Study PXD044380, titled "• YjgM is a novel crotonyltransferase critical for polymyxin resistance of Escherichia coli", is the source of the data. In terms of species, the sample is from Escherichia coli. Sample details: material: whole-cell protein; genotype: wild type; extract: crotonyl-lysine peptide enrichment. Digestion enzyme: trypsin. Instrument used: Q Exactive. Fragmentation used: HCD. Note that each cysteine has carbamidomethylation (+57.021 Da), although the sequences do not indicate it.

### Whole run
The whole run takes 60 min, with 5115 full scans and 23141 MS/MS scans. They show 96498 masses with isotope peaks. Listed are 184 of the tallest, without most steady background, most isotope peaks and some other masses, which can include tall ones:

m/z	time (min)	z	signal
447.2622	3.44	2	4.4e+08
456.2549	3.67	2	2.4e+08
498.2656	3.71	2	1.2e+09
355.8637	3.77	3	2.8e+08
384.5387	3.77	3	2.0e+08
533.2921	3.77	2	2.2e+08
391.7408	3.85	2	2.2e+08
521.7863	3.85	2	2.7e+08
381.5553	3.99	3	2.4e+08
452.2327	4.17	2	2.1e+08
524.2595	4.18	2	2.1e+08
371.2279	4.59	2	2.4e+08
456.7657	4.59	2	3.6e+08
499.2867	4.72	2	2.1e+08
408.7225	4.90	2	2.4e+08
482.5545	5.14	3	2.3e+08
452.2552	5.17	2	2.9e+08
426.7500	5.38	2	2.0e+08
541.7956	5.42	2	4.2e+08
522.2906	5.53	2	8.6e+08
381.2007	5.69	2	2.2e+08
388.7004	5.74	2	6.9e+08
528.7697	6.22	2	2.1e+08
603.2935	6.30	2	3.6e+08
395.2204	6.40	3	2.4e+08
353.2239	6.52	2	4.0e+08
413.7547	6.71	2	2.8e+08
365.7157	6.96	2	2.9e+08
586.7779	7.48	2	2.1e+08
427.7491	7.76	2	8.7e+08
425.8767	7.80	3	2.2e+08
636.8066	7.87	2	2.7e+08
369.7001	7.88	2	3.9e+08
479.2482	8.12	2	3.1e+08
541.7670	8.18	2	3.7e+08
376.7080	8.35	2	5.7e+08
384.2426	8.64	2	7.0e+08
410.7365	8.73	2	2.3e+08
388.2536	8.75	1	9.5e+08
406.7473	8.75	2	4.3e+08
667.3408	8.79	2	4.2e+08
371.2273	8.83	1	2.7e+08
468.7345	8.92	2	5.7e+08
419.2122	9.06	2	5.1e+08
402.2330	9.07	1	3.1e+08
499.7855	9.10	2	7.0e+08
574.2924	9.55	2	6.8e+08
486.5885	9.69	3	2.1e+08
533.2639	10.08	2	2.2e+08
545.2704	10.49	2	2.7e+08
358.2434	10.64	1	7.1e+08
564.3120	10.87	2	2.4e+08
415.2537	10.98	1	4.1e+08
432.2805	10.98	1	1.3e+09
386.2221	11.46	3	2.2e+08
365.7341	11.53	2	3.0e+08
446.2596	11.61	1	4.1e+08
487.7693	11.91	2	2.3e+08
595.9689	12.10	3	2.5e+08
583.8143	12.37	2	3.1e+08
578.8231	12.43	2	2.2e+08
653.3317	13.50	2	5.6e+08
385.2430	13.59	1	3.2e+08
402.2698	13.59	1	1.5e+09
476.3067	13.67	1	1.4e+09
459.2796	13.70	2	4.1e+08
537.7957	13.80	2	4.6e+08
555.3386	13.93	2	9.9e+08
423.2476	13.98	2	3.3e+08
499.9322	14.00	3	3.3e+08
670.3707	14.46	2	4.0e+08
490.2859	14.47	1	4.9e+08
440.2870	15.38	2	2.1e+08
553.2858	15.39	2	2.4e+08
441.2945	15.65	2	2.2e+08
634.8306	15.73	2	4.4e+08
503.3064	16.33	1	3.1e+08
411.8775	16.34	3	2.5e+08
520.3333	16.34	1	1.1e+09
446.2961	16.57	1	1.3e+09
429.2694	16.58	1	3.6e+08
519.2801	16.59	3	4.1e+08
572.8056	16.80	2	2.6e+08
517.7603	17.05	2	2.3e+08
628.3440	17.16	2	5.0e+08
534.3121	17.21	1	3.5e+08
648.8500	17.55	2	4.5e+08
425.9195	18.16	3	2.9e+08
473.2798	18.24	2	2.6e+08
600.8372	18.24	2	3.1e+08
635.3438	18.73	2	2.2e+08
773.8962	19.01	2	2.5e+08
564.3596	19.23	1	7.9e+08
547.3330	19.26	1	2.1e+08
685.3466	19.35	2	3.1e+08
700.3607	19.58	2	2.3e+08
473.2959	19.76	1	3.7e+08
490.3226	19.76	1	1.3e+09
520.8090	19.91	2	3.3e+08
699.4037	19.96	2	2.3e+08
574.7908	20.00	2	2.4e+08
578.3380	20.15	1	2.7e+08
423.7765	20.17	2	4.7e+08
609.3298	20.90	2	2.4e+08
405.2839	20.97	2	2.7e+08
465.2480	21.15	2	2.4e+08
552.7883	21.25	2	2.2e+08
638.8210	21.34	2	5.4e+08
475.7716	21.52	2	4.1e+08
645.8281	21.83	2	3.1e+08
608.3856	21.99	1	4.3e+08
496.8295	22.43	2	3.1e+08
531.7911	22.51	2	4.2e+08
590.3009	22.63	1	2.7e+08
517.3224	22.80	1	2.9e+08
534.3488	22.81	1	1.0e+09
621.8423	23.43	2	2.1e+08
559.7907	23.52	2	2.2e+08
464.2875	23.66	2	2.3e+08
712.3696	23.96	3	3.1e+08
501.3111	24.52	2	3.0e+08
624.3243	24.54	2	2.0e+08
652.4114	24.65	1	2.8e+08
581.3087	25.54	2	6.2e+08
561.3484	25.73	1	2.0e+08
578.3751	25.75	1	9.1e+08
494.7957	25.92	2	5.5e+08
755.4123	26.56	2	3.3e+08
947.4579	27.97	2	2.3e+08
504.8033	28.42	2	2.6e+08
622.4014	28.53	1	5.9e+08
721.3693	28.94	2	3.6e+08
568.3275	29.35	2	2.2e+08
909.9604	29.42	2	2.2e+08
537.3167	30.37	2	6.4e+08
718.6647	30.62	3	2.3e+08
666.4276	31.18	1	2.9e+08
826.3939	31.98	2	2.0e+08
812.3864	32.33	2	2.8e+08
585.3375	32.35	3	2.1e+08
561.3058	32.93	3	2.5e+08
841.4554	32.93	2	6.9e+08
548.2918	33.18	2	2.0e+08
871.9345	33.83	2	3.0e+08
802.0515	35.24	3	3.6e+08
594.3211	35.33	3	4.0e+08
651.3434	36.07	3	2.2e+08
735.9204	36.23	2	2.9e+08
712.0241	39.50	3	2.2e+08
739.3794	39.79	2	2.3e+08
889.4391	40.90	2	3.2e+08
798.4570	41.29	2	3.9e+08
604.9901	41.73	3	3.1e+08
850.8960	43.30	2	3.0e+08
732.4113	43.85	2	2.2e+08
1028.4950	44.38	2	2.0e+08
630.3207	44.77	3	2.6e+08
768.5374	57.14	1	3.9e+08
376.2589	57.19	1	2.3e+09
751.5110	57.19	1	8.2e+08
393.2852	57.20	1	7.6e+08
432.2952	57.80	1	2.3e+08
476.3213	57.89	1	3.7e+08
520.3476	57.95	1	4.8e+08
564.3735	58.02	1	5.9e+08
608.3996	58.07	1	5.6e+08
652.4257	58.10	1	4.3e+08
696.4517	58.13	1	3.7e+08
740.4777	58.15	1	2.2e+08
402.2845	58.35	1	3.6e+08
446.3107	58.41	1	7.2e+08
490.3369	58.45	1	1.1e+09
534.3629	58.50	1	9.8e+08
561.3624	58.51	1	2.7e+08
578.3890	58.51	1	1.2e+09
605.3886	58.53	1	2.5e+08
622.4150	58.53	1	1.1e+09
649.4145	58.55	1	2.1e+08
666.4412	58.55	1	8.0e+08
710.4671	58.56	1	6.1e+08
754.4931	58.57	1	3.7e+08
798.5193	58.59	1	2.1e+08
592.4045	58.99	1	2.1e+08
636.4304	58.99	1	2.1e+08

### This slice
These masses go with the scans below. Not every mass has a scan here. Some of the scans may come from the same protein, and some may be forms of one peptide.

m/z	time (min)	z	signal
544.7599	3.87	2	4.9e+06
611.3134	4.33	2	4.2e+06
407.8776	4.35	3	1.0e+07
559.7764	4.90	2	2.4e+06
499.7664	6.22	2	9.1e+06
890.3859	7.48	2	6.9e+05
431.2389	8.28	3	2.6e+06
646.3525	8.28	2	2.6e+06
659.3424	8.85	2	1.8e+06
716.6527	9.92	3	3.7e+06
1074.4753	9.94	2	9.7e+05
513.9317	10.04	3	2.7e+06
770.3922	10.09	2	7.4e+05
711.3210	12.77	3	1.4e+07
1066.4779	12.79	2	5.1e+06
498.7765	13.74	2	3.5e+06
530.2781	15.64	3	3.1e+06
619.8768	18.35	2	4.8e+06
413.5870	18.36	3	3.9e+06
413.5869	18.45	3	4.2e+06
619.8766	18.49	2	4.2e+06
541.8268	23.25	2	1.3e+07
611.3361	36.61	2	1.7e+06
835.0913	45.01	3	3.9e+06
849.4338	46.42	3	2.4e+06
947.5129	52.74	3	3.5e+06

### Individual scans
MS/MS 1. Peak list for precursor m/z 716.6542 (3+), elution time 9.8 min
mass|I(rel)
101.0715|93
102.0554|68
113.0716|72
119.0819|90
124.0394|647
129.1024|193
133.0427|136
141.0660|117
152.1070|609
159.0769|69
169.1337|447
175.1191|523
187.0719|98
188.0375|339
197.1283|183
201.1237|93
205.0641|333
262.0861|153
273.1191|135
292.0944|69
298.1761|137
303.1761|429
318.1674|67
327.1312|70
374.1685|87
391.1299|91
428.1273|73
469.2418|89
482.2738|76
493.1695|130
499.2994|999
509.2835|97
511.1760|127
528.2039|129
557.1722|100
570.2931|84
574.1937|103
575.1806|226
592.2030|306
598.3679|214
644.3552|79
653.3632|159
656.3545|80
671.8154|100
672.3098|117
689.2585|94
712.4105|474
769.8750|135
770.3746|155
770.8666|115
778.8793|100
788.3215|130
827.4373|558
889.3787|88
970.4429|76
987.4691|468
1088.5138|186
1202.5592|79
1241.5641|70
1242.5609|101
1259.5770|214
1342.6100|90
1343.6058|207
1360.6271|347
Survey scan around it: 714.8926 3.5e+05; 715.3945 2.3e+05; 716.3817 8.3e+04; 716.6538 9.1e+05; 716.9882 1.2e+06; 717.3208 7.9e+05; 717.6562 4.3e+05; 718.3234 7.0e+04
Best hit: GM[+15.9949]GESNPVTGNTCDNVK[+68.0262]QR
Confidence: near certain
Protein: Outer membrane protein A (ompA, P0A911)
Identified fragments: 175.1191 -> y1, 303.1761 -> y2, 499.2994 -> y3, 598.3679 -> y4, 712.4105 -> y5, 827.4373 -> y6, 987.4691 -> y7, 1088.5138 -> y8, 1202.5592 -> y9, 1259.5770 -> y10, 1360.6271 -> y11, 778.8793 -> y13^2, 205.0641 -> b2, 262.0861 -> b3, 391.1299 -> b4, 592.2030 -> b6, 689.2585 -> b7, 788.3215 -> b8, 889.3787 -> b9, 482.2738 -> y3-17, 970.4429 -> y7-17, 1241.5641 -> y10-18, 1242.5609 -> y10-17, 1342.6100 -> y11-18, 1343.6058 -> y11-17, 671.8154 -> y11-18^2, 672.3098 -> y11-17^2, 769.8750 -> y13-18^2, 141.0660 -> b2-64, 327.1312 -> b4-64, 528.2039 -> b6-64, 574.1937 -> b6-18, 575.1806 -> b6-17, 159.0769 -> internal TG, 169.1337 -> internal PV-28, 187.0719 -> internal GE, 197.1283 -> internal PV, 201.1237 -> internal VT, 273.1191 -> internal TGN, 298.1761 -> internal PVT, 374.1685 -> internal TGNT, 469.2418 -> internal PVTGN, 101.0715 -> imm Q, 102.0554 -> imm E, 133.0427 -> imm C(cam), 770.3746 -> y13-18^2 M+1

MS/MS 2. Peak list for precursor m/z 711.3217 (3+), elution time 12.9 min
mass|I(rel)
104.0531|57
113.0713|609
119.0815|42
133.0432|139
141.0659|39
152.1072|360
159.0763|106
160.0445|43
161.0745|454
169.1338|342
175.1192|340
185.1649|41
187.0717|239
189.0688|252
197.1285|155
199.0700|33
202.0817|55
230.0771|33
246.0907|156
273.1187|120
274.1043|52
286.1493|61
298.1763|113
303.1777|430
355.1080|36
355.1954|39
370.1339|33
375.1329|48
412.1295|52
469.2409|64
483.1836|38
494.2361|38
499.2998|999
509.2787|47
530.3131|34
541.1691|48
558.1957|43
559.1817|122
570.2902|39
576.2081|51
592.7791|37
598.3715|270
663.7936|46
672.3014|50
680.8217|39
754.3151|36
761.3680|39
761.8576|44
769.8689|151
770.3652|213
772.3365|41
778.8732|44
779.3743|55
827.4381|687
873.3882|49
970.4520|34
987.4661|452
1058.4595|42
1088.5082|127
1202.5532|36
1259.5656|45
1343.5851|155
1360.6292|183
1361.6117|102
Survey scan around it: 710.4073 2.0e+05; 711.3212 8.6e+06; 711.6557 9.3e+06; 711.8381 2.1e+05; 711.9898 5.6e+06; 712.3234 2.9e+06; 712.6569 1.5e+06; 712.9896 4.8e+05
Against scan 1, this peptide measures about 16.00 Da lighter. Shared peaks include that scan's y4, y6, y7, y8, y9, y10, y11 and y13^2. Moved by the same mass: scan 1's b2 to 189.0688, b3 to 246.0907, b4 to 375.1329, b6 to 576.2081, b8 to 772.3365.
Best hit: GMGESNPVTGNTCDNVK[+68.0262]QR
Confidence: near certain
Protein: Outer membrane protein A (ompA, P0A911)
Identified fragments: 175.1192 -> y1, 303.1777 -> y2, 499.2998 -> y3, 598.3715 -> y4, 827.4381 -> y6, 987.4661 -> y7, 494.2361 -> y7^2, 1088.5082 -> y8, 1202.5532 -> y9, 1259.5656 -> y10, 1360.6292 -> y11, 680.8217 -> y11^2, 778.8732 -> y13^2, 189.0688 -> b2, 246.0907 -> b3, 375.1329 -> b4, 576.2081 -> b6, 772.3365 -> b8, 873.3882 -> b9, 286.1493 -> y2-17, 970.4520 -> y7-17, 592.7791 -> y9-18^2, 1343.5851 -> y11-17, 672.3014 -> y11-17^2, 769.8689 -> y13-18^2, 770.3652 -> y13-17^2, 558.1957 -> b6-18, 559.1817 -> b6-17, 754.3151 -> b8-18, 161.0745 -> a2, 141.0659 -> internal TG-18, 159.0763 -> internal TG, 169.1338 -> internal PV-28, 187.0717 -> internal GE, 197.1285 -> internal PV, 202.0817 -> internal SN, 230.0771 -> internal DN, 273.1187 -> internal TGN, 274.1043 -> internal GES, 298.1763 -> internal PVT, 355.1954 -> internal PVTG, 469.2409 -> internal PVTGN, 570.2902 -> internal PVTGNT, 104.0531 -> imm M, 133.0432 -> imm C(cam), 779.3743 -> y13^2 M+1

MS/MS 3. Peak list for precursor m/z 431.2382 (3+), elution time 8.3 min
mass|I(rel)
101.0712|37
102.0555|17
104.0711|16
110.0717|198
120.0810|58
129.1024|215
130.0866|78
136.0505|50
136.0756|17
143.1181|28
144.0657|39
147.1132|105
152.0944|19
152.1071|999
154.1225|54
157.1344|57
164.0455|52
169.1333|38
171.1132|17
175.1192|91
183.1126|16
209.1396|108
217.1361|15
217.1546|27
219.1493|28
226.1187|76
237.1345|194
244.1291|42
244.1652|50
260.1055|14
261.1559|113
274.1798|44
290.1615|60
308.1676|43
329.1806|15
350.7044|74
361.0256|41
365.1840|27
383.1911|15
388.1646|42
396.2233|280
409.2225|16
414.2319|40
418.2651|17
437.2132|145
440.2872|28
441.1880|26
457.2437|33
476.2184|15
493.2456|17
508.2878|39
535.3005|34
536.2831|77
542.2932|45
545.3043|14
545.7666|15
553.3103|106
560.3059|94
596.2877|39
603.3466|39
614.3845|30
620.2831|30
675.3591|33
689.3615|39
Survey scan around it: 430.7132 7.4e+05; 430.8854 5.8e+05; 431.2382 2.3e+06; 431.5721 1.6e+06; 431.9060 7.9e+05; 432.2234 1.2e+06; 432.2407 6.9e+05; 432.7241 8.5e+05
Best hit: HVAEVK[+68.0262]EGLNK
Confidence: near certain
Protein: Phospho-2-dehydro-3-deoxyheptonate aldolase, Phe-sensitive (aroG, P0AB92)
Identified fragments: 147.1132 -> y1, 261.1559 -> y2, 560.3059 -> y5, 237.1345 -> b2, 308.1676 -> b3, 437.2132 -> b4, 536.2831 -> b5, 129.1024 -> y1-18, 130.0866 -> y1-17, 244.1291 -> y2-17, 414.2319 -> y4-17, 542.2932 -> y5-18, 290.1615 -> b3-18, 209.1396 -> a2, 409.2225 -> a4, 508.2878 -> a5, 365.1840 -> internal K[+68.0262]EG-18, 383.1911 -> internal K[+68.0262]EG, 102.0555 -> imm E, 110.0717 -> imm H

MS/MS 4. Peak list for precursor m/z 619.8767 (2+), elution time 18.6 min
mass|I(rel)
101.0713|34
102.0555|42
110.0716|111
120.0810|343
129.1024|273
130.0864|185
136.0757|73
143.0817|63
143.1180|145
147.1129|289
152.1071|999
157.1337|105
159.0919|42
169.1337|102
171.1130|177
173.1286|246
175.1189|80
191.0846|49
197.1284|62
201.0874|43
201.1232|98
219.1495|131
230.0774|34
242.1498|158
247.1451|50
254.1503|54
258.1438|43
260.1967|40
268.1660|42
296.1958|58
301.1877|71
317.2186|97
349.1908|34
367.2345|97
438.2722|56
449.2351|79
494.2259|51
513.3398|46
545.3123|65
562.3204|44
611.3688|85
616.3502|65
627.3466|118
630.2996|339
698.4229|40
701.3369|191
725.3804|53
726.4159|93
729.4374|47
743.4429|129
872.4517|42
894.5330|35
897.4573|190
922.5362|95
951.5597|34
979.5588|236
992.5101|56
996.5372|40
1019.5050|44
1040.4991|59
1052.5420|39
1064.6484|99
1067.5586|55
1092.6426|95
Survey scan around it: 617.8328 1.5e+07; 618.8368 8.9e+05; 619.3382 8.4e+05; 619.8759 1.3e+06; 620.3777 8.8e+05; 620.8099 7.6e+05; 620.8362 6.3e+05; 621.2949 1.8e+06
Best hit: RVEIEVK[+68.0262]GIK
Confidence: near certain
Protein: Outer membrane protein A (ompA, P0A911)
Identified fragments: 147.1129 -> y1, 260.1967 -> y2, 317.2186 -> y3, 513.3398 -> y4, 627.3466 -> b5, 726.4159 -> b6, 922.5362 -> b7, 979.5588 -> b8, 1092.6426 -> b9, 129.1024 -> y1-18, 130.0864 -> y1-17, 698.4229 -> a6, 951.5597 -> a8, 1064.6484 -> a9, 611.3688 -> parent-17^2, 367.2345 -> internal K[+68.0262]GI, 102.0555 -> imm E

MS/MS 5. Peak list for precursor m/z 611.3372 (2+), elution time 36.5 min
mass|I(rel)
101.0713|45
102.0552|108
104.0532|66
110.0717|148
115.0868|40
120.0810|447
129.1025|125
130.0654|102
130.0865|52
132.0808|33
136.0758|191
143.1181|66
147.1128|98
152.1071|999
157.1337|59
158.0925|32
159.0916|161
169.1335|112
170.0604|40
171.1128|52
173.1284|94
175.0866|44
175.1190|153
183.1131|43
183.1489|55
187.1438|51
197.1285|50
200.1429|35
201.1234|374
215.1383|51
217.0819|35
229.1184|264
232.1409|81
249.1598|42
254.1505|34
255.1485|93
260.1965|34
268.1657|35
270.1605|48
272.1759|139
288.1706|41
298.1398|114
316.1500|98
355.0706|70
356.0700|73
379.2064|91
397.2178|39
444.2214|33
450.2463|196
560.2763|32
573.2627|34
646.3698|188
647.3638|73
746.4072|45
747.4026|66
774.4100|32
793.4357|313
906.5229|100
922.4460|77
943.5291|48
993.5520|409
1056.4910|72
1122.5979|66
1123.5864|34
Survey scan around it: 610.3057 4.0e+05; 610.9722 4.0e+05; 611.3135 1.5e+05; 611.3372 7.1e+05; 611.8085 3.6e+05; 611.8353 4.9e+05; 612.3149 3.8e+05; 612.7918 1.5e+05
Best hit: VESLFK[+68.0262]AFGR
Confidence: near certain
Protein: Histidine biosynthesis bifunctional protein HisB (hisB, Q9S5G5)
Identified fragments: 175.1190 -> y1, 232.1409 -> y2, 379.2064 -> y3, 450.2463 -> y4, 646.3698 -> y5, 793.4357 -> y6, 397.2178 -> y6^2, 906.5229 -> y7, 993.5520 -> y8, 1122.5979 -> y9, 229.1184 -> b2, 316.1500 -> b3, 158.0925 -> y1-17, 298.1398 -> b3-18, 201.1234 -> a2, 217.0819 -> internal ES, 268.1657 -> internal K[+68.0262]A, 102.0552 -> imm E, 120.0810 -> imm F

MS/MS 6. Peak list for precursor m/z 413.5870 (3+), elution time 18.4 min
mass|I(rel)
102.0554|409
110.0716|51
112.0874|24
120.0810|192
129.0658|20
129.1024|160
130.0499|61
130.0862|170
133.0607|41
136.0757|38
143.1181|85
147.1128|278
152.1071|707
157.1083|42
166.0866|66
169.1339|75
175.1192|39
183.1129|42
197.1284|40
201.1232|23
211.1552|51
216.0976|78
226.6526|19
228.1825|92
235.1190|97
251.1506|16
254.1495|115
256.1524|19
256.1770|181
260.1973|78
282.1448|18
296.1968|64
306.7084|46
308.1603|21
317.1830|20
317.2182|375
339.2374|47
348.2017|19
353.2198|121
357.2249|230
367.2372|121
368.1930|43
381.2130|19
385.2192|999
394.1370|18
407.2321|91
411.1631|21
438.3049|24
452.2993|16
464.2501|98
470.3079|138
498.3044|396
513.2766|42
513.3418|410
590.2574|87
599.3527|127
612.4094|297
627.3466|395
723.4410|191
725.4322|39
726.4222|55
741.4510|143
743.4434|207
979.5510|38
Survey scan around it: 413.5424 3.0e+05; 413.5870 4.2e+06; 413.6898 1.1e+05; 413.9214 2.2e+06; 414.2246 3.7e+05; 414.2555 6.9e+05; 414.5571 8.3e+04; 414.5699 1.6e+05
Same neutral mass as scan 4, in a different charge state and at about the same time. The peaks in common include scan 4's b5, b6, b8, y1, y2, y3 and y4.
Best hit: RVEIEVK[+68.0262]GIK
Confidence: near certain
Protein: Outer membrane protein A (ompA, P0A911)
Identified fragments: 147.1128 -> y1, 260.1973 -> y2, 317.2182 -> y3, 513.3418 -> y4, 612.4094 -> y5, 306.7084 -> y5^2, 741.4510 -> y6, 256.1770 -> b2, 385.2192 -> b3, 498.3044 -> b4, 627.3466 -> b5, 726.4222 -> b6, 979.5510 -> b8, 129.1024 -> y1-18, 130.0862 -> y1-17, 723.4410 -> y6-18, 120.0810 -> b2-17^2, 368.1930 -> b3-17, 228.1825 -> a2, 357.2249 -> a3, 470.3079 -> a4, 599.3527 -> a5, 254.1495 -> internal K[+68.0262]G, 296.1968 -> internal VK[+68.0262], 353.2198 -> internal VK[+68.0262]G, 367.2372 -> internal K[+68.0262]GI, 102.0554 -> imm E, 112.0874 -> imm R-17

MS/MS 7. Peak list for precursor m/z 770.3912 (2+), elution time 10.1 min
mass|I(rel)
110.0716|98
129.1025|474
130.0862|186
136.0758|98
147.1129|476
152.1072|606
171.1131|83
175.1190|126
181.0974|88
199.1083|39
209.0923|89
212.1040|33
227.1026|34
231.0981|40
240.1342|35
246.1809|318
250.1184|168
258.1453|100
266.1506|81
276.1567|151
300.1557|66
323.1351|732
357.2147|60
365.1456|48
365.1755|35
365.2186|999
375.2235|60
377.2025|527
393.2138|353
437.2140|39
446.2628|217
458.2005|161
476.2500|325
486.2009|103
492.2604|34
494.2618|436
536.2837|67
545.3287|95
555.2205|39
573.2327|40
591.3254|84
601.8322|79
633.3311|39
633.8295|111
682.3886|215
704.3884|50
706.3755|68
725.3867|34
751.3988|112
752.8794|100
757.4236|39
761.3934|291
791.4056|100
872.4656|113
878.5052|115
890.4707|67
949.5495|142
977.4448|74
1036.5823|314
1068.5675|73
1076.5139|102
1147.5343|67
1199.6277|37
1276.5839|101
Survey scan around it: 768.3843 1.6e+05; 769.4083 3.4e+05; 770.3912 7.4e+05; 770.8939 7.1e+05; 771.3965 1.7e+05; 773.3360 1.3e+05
Best hit: EPNYSAK[+68.0262]HVAEVK
Confidence: near certain
Protein: Phospho-2-dehydro-3-deoxyheptonate aldolase, Phe-sensitive (aroG, P0AB92)
Identified fragments: 147.1129 -> y1, 246.1809 -> y2, 375.2235 -> y3, 446.2628 -> y4, 545.3287 -> y5, 682.3886 -> y6, 878.5052 -> y7, 949.5495 -> y8, 1036.5823 -> y9, 227.1026 -> b2, 129.1025 -> y1-18, 130.0862 -> y1-17, 357.2147 -> y3-18, 591.3254 -> y10-18^2, 209.0923 -> b2-18, 323.1351 -> b3-18, 486.2009 -> b4-18, 573.2327 -> b5-18, 977.4448 -> b8-18, 1076.5139 -> b9-18, 199.1083 -> a2, 761.3934 -> parent-18^2, 171.1131 -> internal VA, 212.1040 -> internal PN, 300.1557 -> internal VAE, 365.1456 -> internal NYS, 437.2140 -> internal HVAE, 110.0716 -> imm H, 136.0758 -> imm Y

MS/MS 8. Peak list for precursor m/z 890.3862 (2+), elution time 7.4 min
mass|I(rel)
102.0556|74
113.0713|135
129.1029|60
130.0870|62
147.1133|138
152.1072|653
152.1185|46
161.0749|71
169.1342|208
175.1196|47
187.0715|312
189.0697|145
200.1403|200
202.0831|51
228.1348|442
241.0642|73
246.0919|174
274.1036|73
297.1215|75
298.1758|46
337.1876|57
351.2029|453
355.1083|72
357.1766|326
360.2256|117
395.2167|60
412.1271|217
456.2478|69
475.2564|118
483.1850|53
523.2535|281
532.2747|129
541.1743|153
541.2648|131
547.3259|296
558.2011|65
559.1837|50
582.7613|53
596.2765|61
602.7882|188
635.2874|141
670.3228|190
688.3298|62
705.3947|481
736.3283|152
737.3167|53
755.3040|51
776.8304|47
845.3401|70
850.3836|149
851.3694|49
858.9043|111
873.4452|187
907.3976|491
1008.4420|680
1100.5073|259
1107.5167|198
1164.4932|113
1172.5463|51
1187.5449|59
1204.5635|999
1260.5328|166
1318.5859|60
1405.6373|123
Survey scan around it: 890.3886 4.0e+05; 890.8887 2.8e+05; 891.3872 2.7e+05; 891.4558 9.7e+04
Relative to scan 2, this peptide measures about 352.19 Da lighter. The peaks in common include scan 2's b2 and b3. Shifted by that mass: that scan's y3 to 147.1133 (y1 here), y6 to 475.2564 (y4 here), y7 to 635.2874 (y5 here), y8 to 736.3283 (y6 here), y9 to 850.3836 (y7 here).
Best hit: GMGESNPVTGNTCDNVK
Confidence: near certain
Protein: Outer membrane protein A (ompA, P0A911)
Identified fragments: 147.1133 -> y1, 360.2256 -> y3, 475.2564 -> y4, 635.2874 -> y5, 736.3283 -> y6, 850.3836 -> y7, 907.3976 -> y8, 1008.4420 -> y9, 1107.5167 -> y10, 1204.5635 -> y11, 602.7882 -> y11^2, 1318.5859 -> y12, 1405.6373 -> y13, 189.0697 -> b2, 246.0919 -> b3, 129.1029 -> y1-18, 130.0870 -> y1-17, 1187.5449 -> y11-17, 558.2011 -> b6-18, 559.1837 -> b6-17, 755.3040 -> b8-17, 161.0749 -> a2, 274.1036 -> internal GES, 298.1758 -> internal PVT, 102.0556 -> imm E

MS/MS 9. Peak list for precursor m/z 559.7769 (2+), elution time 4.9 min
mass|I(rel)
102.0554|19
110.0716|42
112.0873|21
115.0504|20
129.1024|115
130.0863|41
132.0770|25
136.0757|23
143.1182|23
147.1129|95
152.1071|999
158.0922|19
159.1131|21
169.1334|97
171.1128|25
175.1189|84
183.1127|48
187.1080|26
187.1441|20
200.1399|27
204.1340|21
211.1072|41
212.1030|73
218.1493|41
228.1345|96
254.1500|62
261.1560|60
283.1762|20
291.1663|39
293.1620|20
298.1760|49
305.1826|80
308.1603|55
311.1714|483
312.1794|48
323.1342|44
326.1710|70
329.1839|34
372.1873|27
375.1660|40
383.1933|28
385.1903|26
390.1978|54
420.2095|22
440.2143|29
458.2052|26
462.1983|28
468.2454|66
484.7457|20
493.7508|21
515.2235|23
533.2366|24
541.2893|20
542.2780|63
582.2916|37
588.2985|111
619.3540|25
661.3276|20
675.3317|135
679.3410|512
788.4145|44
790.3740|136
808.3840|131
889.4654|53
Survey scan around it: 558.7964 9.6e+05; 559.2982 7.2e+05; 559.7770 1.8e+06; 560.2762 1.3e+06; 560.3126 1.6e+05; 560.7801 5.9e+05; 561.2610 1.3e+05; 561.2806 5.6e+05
Best hit: GGK[+68.0262]EPNYSAK
Confidence: near certain
Protein: Phospho-2-dehydro-3-deoxyheptonate aldolase, Phe-sensitive (aroG, P0AB92)
Identified fragments: 147.1129 -> y1, 218.1493 -> y2, 305.1826 -> y3, 468.2454 -> y4, 582.2916 -> y5, 679.3410 -> y6, 808.3840 -> y7, 115.0504 -> b2, 311.1714 -> b3, 440.2143 -> b4, 129.1024 -> y1-18, 130.0863 -> y1-17, 200.1399 -> y2-18, 661.3276 -> y6-18, 790.3740 -> y7-18, 493.7508 -> y8-18^2, 293.1620 -> b3-18, 283.1762 -> a3, 375.1660 -> internal PNY, 383.1933 -> internal GK[+68.0262]E, 462.1983 -> internal PNYS, 533.2366 -> internal PNYSA, 102.0554 -> imm E, 136.0757 -> imm Y
Probable co-eluting peptide: LNTLSPAEGSK (2+), giving 228.1345 -> b2, 291.1663 -> y3, 329.1839 -> b3, 420.2095 -> y4, 588.2985 -> y6, 675.3317 -> y7, 788.4145 -> y8, 889.4654 -> y9

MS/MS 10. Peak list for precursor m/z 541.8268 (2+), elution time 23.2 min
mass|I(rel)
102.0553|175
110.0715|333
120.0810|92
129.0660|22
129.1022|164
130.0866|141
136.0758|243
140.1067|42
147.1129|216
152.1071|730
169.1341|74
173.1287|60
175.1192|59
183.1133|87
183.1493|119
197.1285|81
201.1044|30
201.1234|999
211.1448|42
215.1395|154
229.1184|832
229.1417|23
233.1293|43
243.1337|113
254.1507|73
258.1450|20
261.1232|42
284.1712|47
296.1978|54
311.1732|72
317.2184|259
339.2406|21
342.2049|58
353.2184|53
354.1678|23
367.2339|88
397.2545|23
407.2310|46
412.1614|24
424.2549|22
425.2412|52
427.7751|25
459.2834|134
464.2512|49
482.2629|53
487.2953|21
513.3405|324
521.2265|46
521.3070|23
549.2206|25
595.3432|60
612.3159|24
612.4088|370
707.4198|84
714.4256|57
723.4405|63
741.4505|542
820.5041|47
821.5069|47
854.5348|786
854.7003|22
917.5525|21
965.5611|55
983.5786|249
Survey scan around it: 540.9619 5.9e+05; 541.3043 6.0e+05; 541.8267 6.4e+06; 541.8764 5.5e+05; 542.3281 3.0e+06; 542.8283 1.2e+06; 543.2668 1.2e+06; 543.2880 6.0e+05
Against scan 4, the neutral mass is about 156.10 Da lighter. Recurring here: that scan's y1, y3 and y4.
Best hit: VEIEVK[+68.0262]GIK
Confidence: near certain
Protein: Outer membrane protein A (ompA, P0A911)
Identified fragments: 147.1129 -> y1, 317.2184 -> y3, 513.3405 -> y4, 612.4088 -> y5, 741.4505 -> y6, 854.5348 -> y7, 427.7751 -> y7^2, 983.5786 -> y8, 229.1184 -> b2, 342.2049 -> b3, 129.1022 -> y1-18, 130.0866 -> y1-17, 723.4405 -> y6-18, 965.5611 -> y8-18, 201.1234 -> a2, 215.1395 -> internal EI-28, 243.1337 -> internal EI, 254.1507 -> internal K[+68.0262]G, 296.1978 -> internal VK[+68.0262], 353.2184 -> internal VK[+68.0262]G, 367.2339 -> internal K[+68.0262]GI, 407.2310 -> internal EVK[+68.0262]-18, 425.2412 -> internal EVK[+68.0262], 482.2629 -> internal EVK[+68.0262]G, 102.0553 -> imm E

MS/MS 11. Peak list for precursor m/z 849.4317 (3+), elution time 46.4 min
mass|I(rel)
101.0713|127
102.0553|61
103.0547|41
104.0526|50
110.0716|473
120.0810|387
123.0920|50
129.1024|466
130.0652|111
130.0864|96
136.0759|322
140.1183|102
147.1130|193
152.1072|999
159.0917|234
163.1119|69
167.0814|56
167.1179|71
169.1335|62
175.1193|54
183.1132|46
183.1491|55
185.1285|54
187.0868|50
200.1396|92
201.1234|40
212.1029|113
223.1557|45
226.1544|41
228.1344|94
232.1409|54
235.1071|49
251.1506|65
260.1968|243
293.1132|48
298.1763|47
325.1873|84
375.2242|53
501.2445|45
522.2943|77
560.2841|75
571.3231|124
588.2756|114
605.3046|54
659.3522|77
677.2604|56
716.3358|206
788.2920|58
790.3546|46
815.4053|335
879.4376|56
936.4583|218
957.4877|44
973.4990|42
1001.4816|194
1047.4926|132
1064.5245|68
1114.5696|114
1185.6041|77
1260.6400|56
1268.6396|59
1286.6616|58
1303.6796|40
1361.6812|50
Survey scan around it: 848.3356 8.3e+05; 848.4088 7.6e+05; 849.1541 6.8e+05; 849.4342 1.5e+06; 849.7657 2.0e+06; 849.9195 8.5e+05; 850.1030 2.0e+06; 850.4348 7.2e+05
Best hit: [-17.0265]-QEPLHQVWLATK[+68.0262]QGGYHFDLK
Confidence: near certain
Protein: Iron-sulfur cluster assembly protein CyaY (cyaY, Q8XAP0)
Identified fragments: 147.1130 -> y1, 260.1968 -> y2, 375.2242 -> y3, 522.2943 -> y4, 659.3522 -> y5, 879.4376 -> y7, 936.4583 -> y8, 1064.5245 -> y9, 1260.6400 -> y10, 1361.6812 -> y11, 588.2756 -> b5, 716.3358 -> b6, 815.4053 -> b7, 1001.4816 -> b8, 501.2445 -> b8^2, 1114.5696 -> b9, 1185.6041 -> b10, 1286.6616 -> b11, 129.1024 -> y1-18, 130.0864 -> y1-17, 1047.4926 -> y9-17, 1268.6396 -> b11-18, 560.2841 -> a5, 185.1285 -> internal LA, 200.1396 -> internal QV-28, 223.1557 -> internal LH-28, 228.1344 -> internal QV, 251.1506 -> internal LH, 298.1763 -> internal TK[+68.0262], 325.1873 -> internal K[+68.0262]Q, 101.0713 -> imm Q, 102.0553 -> imm E, 110.0716 -> imm H, 120.0810 -> imm F, 136.0759 -> imm Y, 159.0917 -> imm W

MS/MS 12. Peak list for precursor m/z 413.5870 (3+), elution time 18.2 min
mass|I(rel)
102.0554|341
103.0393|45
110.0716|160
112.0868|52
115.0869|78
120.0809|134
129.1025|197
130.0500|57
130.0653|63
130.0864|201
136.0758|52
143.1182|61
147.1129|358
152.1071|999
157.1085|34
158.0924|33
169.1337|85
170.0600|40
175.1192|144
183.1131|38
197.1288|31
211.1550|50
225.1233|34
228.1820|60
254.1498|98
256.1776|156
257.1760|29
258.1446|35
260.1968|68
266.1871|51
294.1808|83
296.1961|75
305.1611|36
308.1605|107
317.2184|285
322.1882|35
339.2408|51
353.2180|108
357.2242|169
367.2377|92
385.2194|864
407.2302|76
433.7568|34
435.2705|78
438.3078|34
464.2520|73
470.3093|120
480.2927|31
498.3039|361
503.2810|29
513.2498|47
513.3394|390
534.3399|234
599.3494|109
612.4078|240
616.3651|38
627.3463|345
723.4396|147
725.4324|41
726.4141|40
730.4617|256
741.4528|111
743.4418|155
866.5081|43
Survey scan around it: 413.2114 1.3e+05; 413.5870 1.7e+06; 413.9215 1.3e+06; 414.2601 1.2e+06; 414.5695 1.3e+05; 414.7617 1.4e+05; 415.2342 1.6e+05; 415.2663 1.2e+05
The same precursor as scan 6 and at about the same time. Recurring here: that scan's b5, b6, y1, y2, y3, y4, y5 and y6.
Best hit: RVEIEVK[+68.0262]GIK
Confidence: near certain
Protein: Outer membrane protein A (ompA, P0A911)
Identified fragments: 147.1129 -> y1, 260.1968 -> y2, 317.2184 -> y3, 513.3394 -> y4, 257.1760 -> y4^2, 612.4078 -> y5, 741.4528 -> y6, 256.1776 -> b2, 385.2194 -> b3, 498.3039 -> b4, 627.3463 -> b5, 726.4141 -> b6, 129.1025 -> y1-18, 130.0864 -> y1-17, 723.4396 -> y6-18, 120.0809 -> b2-17^2, 480.2927 -> b4-18, 228.1820 -> a2, 357.2242 -> a3, 470.3093 -> a4, 599.3494 -> a5, 254.1498 -> internal K[+68.0262]G, 296.1961 -> internal VK[+68.0262], 353.2180 -> internal VK[+68.0262]G, 102.0554 -> imm E, 112.0868 -> imm R-17

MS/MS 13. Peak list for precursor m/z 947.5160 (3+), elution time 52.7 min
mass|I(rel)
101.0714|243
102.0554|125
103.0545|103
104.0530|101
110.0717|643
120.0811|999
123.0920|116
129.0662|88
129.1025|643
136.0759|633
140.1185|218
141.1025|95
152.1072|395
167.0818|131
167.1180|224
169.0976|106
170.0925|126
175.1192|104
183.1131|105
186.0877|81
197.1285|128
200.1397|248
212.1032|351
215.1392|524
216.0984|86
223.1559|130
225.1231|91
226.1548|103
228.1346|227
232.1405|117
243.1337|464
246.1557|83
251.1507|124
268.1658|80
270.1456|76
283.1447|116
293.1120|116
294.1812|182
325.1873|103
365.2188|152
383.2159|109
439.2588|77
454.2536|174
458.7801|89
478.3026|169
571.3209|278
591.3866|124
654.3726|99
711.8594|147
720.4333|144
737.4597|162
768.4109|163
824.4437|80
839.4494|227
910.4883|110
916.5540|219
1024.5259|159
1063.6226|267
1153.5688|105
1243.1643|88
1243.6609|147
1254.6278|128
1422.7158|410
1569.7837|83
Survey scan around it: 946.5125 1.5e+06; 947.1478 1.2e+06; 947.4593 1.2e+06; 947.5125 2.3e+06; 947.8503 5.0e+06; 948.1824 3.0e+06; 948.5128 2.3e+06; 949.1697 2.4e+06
Best hit: ELLPPVALLEK[+68.0262]FPATENAANTVAHAR
Confidence: near certain
Protein: Phospho-2-dehydro-3-deoxyheptonate aldolase, Phe-sensitive (aroG, P0AB92)
Identified fragments: 175.1192 -> y1, 246.1557 -> y2, 383.2159 -> y3, 454.2536 -> y4, 654.3726 -> y6, 768.4109 -> y7, 839.4494 -> y8, 910.4883 -> y9, 1024.5259 -> y10, 1153.5688 -> y11, 1254.6278 -> y12, 1422.7158 -> y14, 711.8594 -> y14^2, 1569.7837 -> y15, 1243.1643 -> y23^2, 243.1337 -> b2, 720.4333 -> b7, 225.1231 -> b2-18, 102.0554 -> a1, 215.1392 -> a2, 141.1025 -> internal PA-28, 169.0976 -> internal PA, 186.0877 -> internal NA, 197.1285 -> internal PV, 216.0984 -> internal NT, 268.1658 -> internal PVA, 270.1456 -> internal PAT, 294.1812 -> internal PPV, 365.2188 -> internal PPVA, 439.2588 -> internal LEK[+68.0262], 478.3026 -> internal PPVAL, 591.3866 -> internal PPVALL, 110.0717 -> imm H, 120.0811 -> imm F, 1243.6609 -> y23^2 M+1

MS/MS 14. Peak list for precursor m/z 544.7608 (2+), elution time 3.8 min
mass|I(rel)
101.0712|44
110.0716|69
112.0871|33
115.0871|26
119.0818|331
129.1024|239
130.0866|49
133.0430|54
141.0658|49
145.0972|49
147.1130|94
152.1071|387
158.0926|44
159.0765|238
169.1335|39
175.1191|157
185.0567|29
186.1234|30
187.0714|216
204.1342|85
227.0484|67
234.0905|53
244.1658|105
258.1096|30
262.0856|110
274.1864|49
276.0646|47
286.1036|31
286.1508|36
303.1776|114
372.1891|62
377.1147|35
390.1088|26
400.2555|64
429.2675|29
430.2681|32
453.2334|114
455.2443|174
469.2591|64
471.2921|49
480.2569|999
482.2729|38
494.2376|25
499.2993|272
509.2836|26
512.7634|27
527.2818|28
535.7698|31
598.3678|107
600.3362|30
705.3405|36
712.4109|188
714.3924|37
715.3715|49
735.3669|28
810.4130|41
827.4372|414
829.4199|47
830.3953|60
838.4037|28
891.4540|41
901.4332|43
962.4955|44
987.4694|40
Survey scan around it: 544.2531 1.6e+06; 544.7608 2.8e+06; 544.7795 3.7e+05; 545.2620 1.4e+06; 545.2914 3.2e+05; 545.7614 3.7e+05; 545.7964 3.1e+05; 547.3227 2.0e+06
Compared with scan 2, this peptide measures about 1043.44 Da lighter. Shared peaks include scan 2's y1, y2, y3, y4, y6, y7 and y7^2.
Best hit: TCDNVK[+68.0262]QR
Confidence: very likely
Protein: Outer membrane protein A (ompA, P0A911)
Identified fragments: 175.1191 -> y1, 303.1776 -> y2, 499.2993 -> y3, 598.3678 -> y4, 712.4109 -> y5, 827.4372 -> y6, 987.4694 -> y7, 494.2376 -> y7^2, 262.0856 -> b2, 377.1147 -> b3, 158.0926 -> y1-17, 286.1508 -> y2-17, 482.2729 -> y3-17, 810.4130 -> y6-17, 234.0905 -> a2, 390.1088 -> internal CDN, 101.0712 -> imm Q, 112.0871 -> imm R-17, 133.0430 -> imm C(cam)

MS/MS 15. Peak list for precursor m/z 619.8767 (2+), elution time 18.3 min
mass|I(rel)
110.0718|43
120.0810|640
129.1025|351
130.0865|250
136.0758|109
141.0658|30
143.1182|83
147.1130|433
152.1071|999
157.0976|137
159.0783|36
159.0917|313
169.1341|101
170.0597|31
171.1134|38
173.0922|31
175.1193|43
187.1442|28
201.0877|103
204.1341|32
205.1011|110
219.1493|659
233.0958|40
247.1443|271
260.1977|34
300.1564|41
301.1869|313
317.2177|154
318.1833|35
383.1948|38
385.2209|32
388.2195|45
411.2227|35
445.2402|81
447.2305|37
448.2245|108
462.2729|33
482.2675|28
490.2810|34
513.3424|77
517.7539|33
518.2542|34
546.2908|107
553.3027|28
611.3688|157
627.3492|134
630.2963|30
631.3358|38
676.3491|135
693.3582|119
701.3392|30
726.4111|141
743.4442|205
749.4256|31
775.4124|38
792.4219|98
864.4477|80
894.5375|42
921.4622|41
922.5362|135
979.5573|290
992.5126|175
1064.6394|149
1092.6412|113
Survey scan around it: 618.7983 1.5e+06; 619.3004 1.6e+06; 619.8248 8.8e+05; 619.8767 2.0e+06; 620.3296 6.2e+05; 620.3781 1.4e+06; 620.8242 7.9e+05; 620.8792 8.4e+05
The same precursor as scan 4 and at about the same time. The peaks in common include that scan's b6, b7, b8, b9, y1, y2, y3 and y4.
Best hit: RVEIEVK[+68.0262]GIK
Confidence: near certain
Protein: Outer membrane protein A (ompA, P0A911)
Identified fragments: 147.1130 -> y1, 260.1977 -> y2, 317.2177 -> y3, 513.3424 -> y4, 385.2209 -> b3, 627.3492 -> b5, 726.4111 -> b6, 922.5362 -> b7, 979.5573 -> b8, 490.2810 -> b8^2, 1092.6412 -> b9, 129.1025 -> y1-18, 130.0865 -> y1-17, 1064.6394 -> y9-18, 894.5375 -> a7, 611.3688 -> parent-17^2

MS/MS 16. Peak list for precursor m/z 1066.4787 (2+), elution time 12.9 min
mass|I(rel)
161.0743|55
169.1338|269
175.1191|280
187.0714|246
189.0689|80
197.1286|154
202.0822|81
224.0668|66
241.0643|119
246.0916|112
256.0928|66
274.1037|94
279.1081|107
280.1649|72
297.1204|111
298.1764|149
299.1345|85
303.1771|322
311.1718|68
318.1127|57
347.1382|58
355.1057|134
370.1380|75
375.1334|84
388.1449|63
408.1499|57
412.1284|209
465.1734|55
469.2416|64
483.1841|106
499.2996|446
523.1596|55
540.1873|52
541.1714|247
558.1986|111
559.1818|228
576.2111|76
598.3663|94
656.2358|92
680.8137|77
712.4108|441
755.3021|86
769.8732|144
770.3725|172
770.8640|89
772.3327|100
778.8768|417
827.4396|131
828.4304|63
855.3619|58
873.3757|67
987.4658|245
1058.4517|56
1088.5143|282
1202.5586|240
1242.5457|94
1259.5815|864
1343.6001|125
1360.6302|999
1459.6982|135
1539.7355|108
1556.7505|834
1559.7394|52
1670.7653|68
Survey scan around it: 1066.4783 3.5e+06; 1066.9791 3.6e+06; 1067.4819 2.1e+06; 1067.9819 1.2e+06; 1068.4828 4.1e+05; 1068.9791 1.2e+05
The same neutral mass as scan 2, at another charge and at about the same time. Recurring here: that scan's y6, y7, y8, y9, y10, y11, y11^2 and y13^2.
Best hit: GMGESNPVTGNTCDNVK[+68.0262]QR
Confidence: near certain
Protein: Outer membrane protein A (ompA, P0A911)
Identified fragments: 175.1191 -> y1, 303.1771 -> y2, 499.2996 -> y3, 598.3663 -> y4, 712.4108 -> y5, 827.4396 -> y6, 987.4658 -> y7, 1088.5143 -> y8, 1202.5586 -> y9, 1259.5815 -> y10, 1360.6302 -> y11, 680.8137 -> y11^2, 1459.6982 -> y12, 1556.7505 -> y13, 778.8768 -> y13^2, 189.0689 -> b2, 246.0916 -> b3, 375.1334 -> b4, 576.2111 -> b6, 772.3327 -> b8, 873.3757 -> b9, 1242.5457 -> y10-17, 1343.6001 -> y11-17, 1539.7355 -> y13-17, 769.8732 -> y13-18^2, 770.3725 -> y13-17^2, 558.1986 -> b6-18, 559.1818 -> b6-17, 656.2358 -> b7-17, 755.3021 -> b8-17, 855.3619 -> b9-18, 161.0743 -> a2, 347.1382 -> a4, 169.1338 -> internal PV-28, 187.0714 -> internal GE, 197.1286 -> internal PV, 202.0822 -> internal SN, 256.0928 -> internal GES-18, 274.1037 -> internal GES, 280.1649 -> internal PVT-18, 298.1764 -> internal PVT, 299.1345 -> internal SNP, 311.1718 -> internal NPV, 318.1127 -> internal MGE, 388.1449 -> internal GESN, 469.2416 -> internal PVTGN

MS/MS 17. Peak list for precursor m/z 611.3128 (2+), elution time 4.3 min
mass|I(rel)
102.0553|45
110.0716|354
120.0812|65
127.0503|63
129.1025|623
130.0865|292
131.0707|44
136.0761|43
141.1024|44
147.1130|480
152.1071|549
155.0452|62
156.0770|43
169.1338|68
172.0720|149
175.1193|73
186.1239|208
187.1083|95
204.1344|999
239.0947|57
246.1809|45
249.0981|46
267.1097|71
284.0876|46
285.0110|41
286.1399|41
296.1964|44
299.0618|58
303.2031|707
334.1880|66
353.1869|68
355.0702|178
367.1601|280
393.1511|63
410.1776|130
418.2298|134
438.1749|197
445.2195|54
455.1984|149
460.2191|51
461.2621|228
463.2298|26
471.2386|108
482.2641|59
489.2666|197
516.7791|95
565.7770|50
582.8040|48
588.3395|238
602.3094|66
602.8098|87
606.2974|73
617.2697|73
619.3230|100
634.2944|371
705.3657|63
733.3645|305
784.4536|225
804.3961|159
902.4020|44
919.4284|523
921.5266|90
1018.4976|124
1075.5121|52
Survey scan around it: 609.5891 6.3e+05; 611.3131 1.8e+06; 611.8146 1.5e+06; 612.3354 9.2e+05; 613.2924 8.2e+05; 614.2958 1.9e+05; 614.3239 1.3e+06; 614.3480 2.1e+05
Best hit: GNEHK[+68.0262]VADVGK
Confidence: near certain
Protein: Formate dehydrogenase, nitrate-inducible, cytochrome b556(Fdn) subunit (fdnI, P0AEK8)
Identified fragments: 147.1130 -> y1, 204.1344 -> y2, 303.2031 -> y3, 418.2298 -> y4, 489.2666 -> y5, 588.3395 -> y6, 784.4536 -> y7, 461.2621 -> y8^2, 582.8040 -> y10^2, 172.0720 -> b2, 438.1749 -> b4, 634.2944 -> b5, 733.3645 -> b6, 804.3961 -> b7, 919.4284 -> b8, 460.2191 -> b8^2, 1018.4976 -> b9, 1075.5121 -> b10, 129.1025 -> y1-18, 130.0865 -> y1-17, 186.1239 -> y2-18, 187.1083 -> y2-17, 516.7791 -> y9-18^2, 155.0452 -> b2-17, 284.0876 -> b3-17, 617.2697 -> b5-17, 902.4020 -> b8-17, 410.1776 -> a4, 606.2974 -> a5, 705.3657 -> a6, 602.3094 -> parent-18^2, 249.0981 -> internal EH-18, 267.1097 -> internal EH, 286.1399 -> internal VAD, 296.1964 -> internal K[+68.0262]V, 334.1880 -> internal HK[+68.0262], 445.2195 -> internal EHK[+68.0262]-18, 463.2298 -> internal EHK[+68.0262], 482.2641 -> internal K[+68.0262]VAD, 102.0553 -> imm E, 110.0716 -> imm H, 602.8098 -> parent-18^2 M+1

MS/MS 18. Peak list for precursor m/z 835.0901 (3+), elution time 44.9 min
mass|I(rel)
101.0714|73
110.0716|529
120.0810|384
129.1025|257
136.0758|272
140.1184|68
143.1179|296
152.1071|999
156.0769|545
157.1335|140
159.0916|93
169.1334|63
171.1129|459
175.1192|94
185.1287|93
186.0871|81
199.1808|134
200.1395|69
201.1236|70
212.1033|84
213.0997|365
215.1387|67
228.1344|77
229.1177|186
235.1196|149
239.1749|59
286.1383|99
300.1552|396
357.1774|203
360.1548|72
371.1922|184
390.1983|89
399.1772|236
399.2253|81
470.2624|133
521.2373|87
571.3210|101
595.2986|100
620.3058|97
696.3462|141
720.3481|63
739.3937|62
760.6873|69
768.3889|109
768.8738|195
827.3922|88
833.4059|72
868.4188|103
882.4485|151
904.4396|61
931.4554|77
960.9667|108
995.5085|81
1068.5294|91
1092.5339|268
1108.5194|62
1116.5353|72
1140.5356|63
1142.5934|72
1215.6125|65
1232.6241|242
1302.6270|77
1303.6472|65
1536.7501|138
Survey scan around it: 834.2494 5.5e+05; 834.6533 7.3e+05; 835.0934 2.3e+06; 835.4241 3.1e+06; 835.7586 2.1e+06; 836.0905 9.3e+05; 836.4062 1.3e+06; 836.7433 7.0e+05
Best hit: VAIDAINAAGAPHCFLSVTK[+68.0262]WGH
Confidence: very likely
Protein: Phospho-2-dehydro-3-deoxyheptonate aldolase, Phe-sensitive (aroG, P0AB92)
Identified fragments: 156.0769 -> y1, 213.0997 -> y2, 399.1772 -> y3, 595.2986 -> y4, 696.3462 -> y5, 882.4485 -> y7, 1142.5934 -> y9, 1302.6270 -> y10, 720.3481 -> y11^2, 1536.7501 -> y12, 768.8738 -> y12^2, 868.4188 -> y15^2, 960.9667 -> y17^2, 171.1129 -> b2, 399.2253 -> b4, 470.2624 -> b5, 143.1179 -> a2, 157.1335 -> internal AI-28, 185.1287 -> internal AI, 186.0871 -> internal NA, 200.1395 -> internal IN-28, 201.1236 -> internal LS, 228.1344 -> internal IN, 229.1177 -> internal ID, 235.1196 -> internal PH, 300.1552 -> internal AID, 371.1922 -> internal AIDA, 110.0716 -> imm H, 120.0810 -> imm F, 159.0916 -> imm W

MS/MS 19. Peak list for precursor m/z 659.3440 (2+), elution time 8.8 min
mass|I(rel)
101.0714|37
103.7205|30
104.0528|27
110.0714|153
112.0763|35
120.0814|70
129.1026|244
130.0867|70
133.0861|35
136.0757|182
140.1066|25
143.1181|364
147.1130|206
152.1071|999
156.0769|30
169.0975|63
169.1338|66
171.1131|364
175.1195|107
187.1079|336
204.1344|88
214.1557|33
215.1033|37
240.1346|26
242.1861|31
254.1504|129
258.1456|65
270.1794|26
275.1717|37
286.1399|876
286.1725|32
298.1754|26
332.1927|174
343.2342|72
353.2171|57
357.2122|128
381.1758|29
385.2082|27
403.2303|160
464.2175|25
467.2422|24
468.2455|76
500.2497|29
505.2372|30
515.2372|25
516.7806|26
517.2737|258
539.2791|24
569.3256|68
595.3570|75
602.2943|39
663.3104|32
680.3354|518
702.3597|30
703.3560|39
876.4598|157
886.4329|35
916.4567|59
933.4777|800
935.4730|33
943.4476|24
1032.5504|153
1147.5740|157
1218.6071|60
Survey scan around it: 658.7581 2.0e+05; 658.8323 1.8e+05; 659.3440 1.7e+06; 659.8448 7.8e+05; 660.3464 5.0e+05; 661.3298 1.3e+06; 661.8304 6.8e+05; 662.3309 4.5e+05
Best hit: VADVGK[+68.0262]YNAGQK
Confidence: near certain
Protein: Formate dehydrogenase, nitrate-inducible, cytochrome b556(Fdn) subunit (fdnI, P0AEK8)
Identified fragments: 147.1130 -> y1, 275.1717 -> y2, 332.1927 -> y3, 403.2303 -> y4, 517.2737 -> y5, 680.3354 -> y6, 876.4598 -> y7, 933.4777 -> y8, 467.2422 -> y8^2, 1032.5504 -> y9, 516.7806 -> y9^2, 1147.5740 -> y10, 1218.6071 -> y11, 171.1131 -> b2, 286.1399 -> b3, 385.2082 -> b4, 129.1026 -> y1-18, 130.0867 -> y1-17, 500.2497 -> y5-17, 663.3104 -> y6-17, 916.4567 -> y8-17, 143.1181 -> a2, 258.1456 -> a3, 357.2122 -> a4, 187.1079 -> internal DV-28, 215.1033 -> internal DV, 254.1504 -> internal GK[+68.0262], 353.2171 -> internal VGK[+68.0262], 468.2455 -> internal DVGK[+68.0262], 101.0714 -> imm Q, 136.0757 -> imm Y

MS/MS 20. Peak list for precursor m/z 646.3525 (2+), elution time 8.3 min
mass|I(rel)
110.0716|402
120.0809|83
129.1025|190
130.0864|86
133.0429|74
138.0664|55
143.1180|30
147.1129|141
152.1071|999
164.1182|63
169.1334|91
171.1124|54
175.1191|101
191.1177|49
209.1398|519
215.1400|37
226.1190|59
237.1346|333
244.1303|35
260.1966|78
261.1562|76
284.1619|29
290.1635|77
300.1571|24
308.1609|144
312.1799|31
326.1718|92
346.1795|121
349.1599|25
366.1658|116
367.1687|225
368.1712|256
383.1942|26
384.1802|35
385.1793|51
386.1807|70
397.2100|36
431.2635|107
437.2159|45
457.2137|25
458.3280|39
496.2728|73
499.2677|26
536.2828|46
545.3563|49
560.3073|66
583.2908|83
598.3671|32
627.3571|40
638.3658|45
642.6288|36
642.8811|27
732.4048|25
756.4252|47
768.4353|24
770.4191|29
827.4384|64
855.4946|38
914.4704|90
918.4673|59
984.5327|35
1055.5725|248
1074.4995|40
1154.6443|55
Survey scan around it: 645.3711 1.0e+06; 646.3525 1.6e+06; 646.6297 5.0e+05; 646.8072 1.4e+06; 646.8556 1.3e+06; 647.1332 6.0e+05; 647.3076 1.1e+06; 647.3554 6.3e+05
The same neutral mass as scan 3, in a different charge state and at about the same time. Shared peaks include that scan's b2, b4, b5, y1, y2 and y5.
Best hit: HVAEVK[+68.0262]EGLNK
Confidence: near certain
Protein: Phospho-2-dehydro-3-deoxyheptonate aldolase, Phe-sensitive (aroG, P0AB92)
Identified fragments: 147.1129 -> y1, 261.1562 -> y2, 431.2635 -> y4, 560.3073 -> y5, 756.4252 -> y6, 855.4946 -> y7, 984.5327 -> y8, 1055.5725 -> y9, 1154.6443 -> y10, 237.1346 -> b2, 437.2159 -> b4, 536.2828 -> b5, 732.4048 -> b6, 918.4673 -> b8, 129.1025 -> y1-18, 130.0864 -> y1-17, 244.1303 -> y2-17, 290.1635 -> b3-18, 209.1398 -> a2, 300.1571 -> internal VAE, 383.1942 -> internal K[+68.0262]EG, 110.0716 -> imm H

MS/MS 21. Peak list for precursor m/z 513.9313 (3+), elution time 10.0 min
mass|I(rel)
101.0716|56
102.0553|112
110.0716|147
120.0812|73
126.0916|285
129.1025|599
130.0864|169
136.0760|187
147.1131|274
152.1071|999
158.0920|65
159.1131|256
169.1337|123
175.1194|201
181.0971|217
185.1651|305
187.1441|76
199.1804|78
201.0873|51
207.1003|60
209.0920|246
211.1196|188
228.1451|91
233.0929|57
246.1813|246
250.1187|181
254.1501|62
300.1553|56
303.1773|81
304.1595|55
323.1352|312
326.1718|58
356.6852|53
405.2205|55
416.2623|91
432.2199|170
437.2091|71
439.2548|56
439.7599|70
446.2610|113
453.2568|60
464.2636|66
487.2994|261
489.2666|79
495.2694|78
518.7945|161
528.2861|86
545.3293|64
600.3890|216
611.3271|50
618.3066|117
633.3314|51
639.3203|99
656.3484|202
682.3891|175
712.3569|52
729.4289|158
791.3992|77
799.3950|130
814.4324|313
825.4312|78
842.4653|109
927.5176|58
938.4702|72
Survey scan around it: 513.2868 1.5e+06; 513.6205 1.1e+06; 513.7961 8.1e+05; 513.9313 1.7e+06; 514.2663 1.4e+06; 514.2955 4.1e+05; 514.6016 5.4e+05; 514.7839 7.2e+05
Same neutral mass as scan 7, at another charge and at about the same time. The peaks in common include that scan's y1, y2, y4, y5 and y6.
Best hit: EPNYSAK[+68.0262]HVAEVK
Confidence: near certain
Protein: Phospho-2-dehydro-3-deoxyheptonate aldolase, Phe-sensitive (aroG, P0AB92)
Identified fragments: 147.1131 -> y1, 246.1813 -> y2, 446.2610 -> y4, 545.3293 -> y5, 682.3891 -> y6, 439.7599 -> y7^2, 518.7945 -> y9^2, 129.1025 -> y1-18, 130.0864 -> y1-17, 209.0920 -> b2-18, 323.1352 -> b3-18, 102.0553 -> a1, 300.1553 -> internal VAE, 110.0716 -> imm H, 136.0760 -> imm Y

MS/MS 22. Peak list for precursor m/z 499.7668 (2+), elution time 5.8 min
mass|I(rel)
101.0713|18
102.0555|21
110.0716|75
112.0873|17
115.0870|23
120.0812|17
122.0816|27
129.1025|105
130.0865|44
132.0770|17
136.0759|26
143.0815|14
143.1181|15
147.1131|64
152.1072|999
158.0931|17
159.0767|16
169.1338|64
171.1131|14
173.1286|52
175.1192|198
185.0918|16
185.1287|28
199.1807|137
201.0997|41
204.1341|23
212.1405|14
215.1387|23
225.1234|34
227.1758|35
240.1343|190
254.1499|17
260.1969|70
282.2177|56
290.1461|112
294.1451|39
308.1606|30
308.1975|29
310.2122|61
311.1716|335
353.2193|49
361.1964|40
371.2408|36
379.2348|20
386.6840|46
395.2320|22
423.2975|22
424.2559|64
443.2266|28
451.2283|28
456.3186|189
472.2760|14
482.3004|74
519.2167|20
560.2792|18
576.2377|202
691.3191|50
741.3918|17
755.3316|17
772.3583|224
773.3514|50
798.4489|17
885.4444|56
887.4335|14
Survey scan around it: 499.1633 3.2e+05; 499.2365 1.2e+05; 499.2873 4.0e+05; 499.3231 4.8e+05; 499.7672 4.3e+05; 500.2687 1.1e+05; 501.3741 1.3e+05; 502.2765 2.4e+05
Best hit: ILK[+68.0262]GNDDR
Confidence: near certain
Protein: Phospho-2-dehydro-3-deoxyheptonate aldolase, Phe-sensitive (aroG, P0AB92)
Identified fragments: 175.1192 -> y1, 290.1461 -> y2, 519.2167 -> y4, 576.2377 -> y5, 772.3583 -> y6, 386.6840 -> y6^2, 885.4444 -> y7, 443.2266 -> y7^2, 227.1758 -> b2, 423.2975 -> b3, 158.0931 -> y1-17, 755.3316 -> y6-17, 199.1807 -> a2, 112.0873 -> imm R-17

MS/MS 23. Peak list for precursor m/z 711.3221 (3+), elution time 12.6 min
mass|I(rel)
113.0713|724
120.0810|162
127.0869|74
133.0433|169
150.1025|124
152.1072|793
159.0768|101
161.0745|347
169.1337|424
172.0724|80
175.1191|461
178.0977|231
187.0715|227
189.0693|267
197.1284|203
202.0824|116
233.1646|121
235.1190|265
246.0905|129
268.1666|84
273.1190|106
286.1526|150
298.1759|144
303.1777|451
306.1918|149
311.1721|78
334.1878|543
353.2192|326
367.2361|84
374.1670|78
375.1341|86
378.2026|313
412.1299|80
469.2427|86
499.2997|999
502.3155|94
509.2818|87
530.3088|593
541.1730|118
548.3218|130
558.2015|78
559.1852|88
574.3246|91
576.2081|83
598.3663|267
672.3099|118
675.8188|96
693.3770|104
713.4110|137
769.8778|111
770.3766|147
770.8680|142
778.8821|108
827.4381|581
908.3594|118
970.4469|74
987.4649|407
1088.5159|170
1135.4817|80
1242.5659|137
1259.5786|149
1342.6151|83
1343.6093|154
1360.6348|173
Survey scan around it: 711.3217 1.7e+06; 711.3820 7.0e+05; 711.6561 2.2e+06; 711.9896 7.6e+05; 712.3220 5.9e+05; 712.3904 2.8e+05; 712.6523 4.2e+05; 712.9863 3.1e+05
The same precursor as scan 2 and at about the same time. Shared peaks include that scan's y3, y4, y6, y7, y8, y10, y11 and y13^2.
Best hit: GMGESNPVTGNTCDNVK[+68.0262]QR
Confidence: near certain
Protein: Outer membrane protein A (ompA, P0A911)
Identified fragments: 175.1191 -> y1, 303.1777 -> y2, 499.2997 -> y3, 598.3663 -> y4, 827.4381 -> y6, 987.4649 -> y7, 1088.5159 -> y8, 1259.5786 -> y10, 1360.6348 -> y11, 778.8821 -> y13^2, 189.0693 -> b2, 246.0905 -> b3, 375.1341 -> b4, 576.2081 -> b6, 286.1526 -> y2-17, 970.4469 -> y7-17, 1342.6151 -> y11-18, 1343.6093 -> y11-17, 672.3099 -> y11-17^2, 769.8778 -> y13-18^2, 558.2015 -> b6-18, 559.1852 -> b6-17, 161.0745 -> a2, 159.0768 -> internal TG, 169.1337 -> internal PV-28, 172.0724 -> internal GN, 187.0715 -> internal GE, 197.1284 -> internal PV, 202.0824 -> internal SN, 273.1190 -> internal TGN, 298.1759 -> internal PVT, 311.1721 -> internal NPV, 374.1670 -> internal TGNT, 469.2427 -> internal PVTGN, 133.0433 -> imm C(cam), 770.3766 -> y13-18^2 M+1

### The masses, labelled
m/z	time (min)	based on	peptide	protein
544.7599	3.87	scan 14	TCDNVK[+68.0262]QR	ompA
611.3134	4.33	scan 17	GNEHK[+68.0262]VADVGK	fdnI
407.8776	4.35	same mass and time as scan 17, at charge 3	GNEHK[+68.0262]VADVGK	fdnI
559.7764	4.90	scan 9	GGK[+68.0262]EPNYSAK	aroG
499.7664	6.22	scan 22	ILK[+68.0262]GNDDR	aroG
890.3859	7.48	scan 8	GMGESNPVTGNTCDNVK	ompA
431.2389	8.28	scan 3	HVAEVK[+68.0262]EGLNK	aroG
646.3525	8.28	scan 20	HVAEVK[+68.0262]EGLNK	aroG
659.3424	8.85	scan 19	VADVGK[+68.0262]YNAGQK	fdnI
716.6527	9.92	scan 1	GM[+15.9949]GESNPVTGNTCDNVK[+68.0262]QR	ompA
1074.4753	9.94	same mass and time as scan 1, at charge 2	GM[+15.9949]GESNPVTGNTCDNVK[+68.0262]QR	ompA
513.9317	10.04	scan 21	EPNYSAK[+68.0262]HVAEVK	aroG
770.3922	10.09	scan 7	EPNYSAK[+68.0262]HVAEVK	aroG
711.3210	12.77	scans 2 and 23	GMGESNPVTGNTCDNVK[+68.0262]QR	ompA
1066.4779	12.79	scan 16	GMGESNPVTGNTCDNVK[+68.0262]QR	ompA
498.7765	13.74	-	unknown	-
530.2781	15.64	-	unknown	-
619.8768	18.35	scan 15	RVEIEVK[+68.0262]GIK	ompA
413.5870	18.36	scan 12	RVEIEVK[+68.0262]GIK	ompA
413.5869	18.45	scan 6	RVEIEVK[+68.0262]GIK	ompA
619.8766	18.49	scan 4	RVEIEVK[+68.0262]GIK	ompA
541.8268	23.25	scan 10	VEIEVK[+68.0262]GIK	ompA
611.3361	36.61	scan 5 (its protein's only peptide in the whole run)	VESLFK[+68.0262]AFGR	hisB (rests on one peptide)
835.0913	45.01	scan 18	VAIDAINAAGAPHCFLSVTK[+68.0262]WGH	aroG
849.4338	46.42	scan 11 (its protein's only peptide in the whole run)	[-17.0265]-QEPLHQVWLATK[+68.0262]QGGYHFDLK	cyaY (rests on one peptide)
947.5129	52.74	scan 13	ELLPPVALLEK[+68.0262]FPATENAANTVAHAR	aroG

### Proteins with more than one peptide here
- Scans 1, 2, 4, 6, 8, 10, 12, 14, 15, 16 and 23: 5 peptides of Outer membrane protein A (ompA, P0A911). These scans cover residues 299-317 and 329-338 of its 346 residues.
- Scans 3, 7, 9, 13, 18, 20, 21 and 22: 6 peptides of Phospho-2-dehydro-3-deoxyheptonate aldolase, Phe-sensitive (aroG, P0AB92). These scans cover residues 15-40, 46-53, 195-217 and 235-255 of its 350 residues.
- Scans 17 and 19: 2 peptides of Formate dehydrogenase, nitrate-inducible, cytochrome b556(Fdn) subunit (fdnI, P0AEK8). These scans cover residues 98-114 of its 217 residues.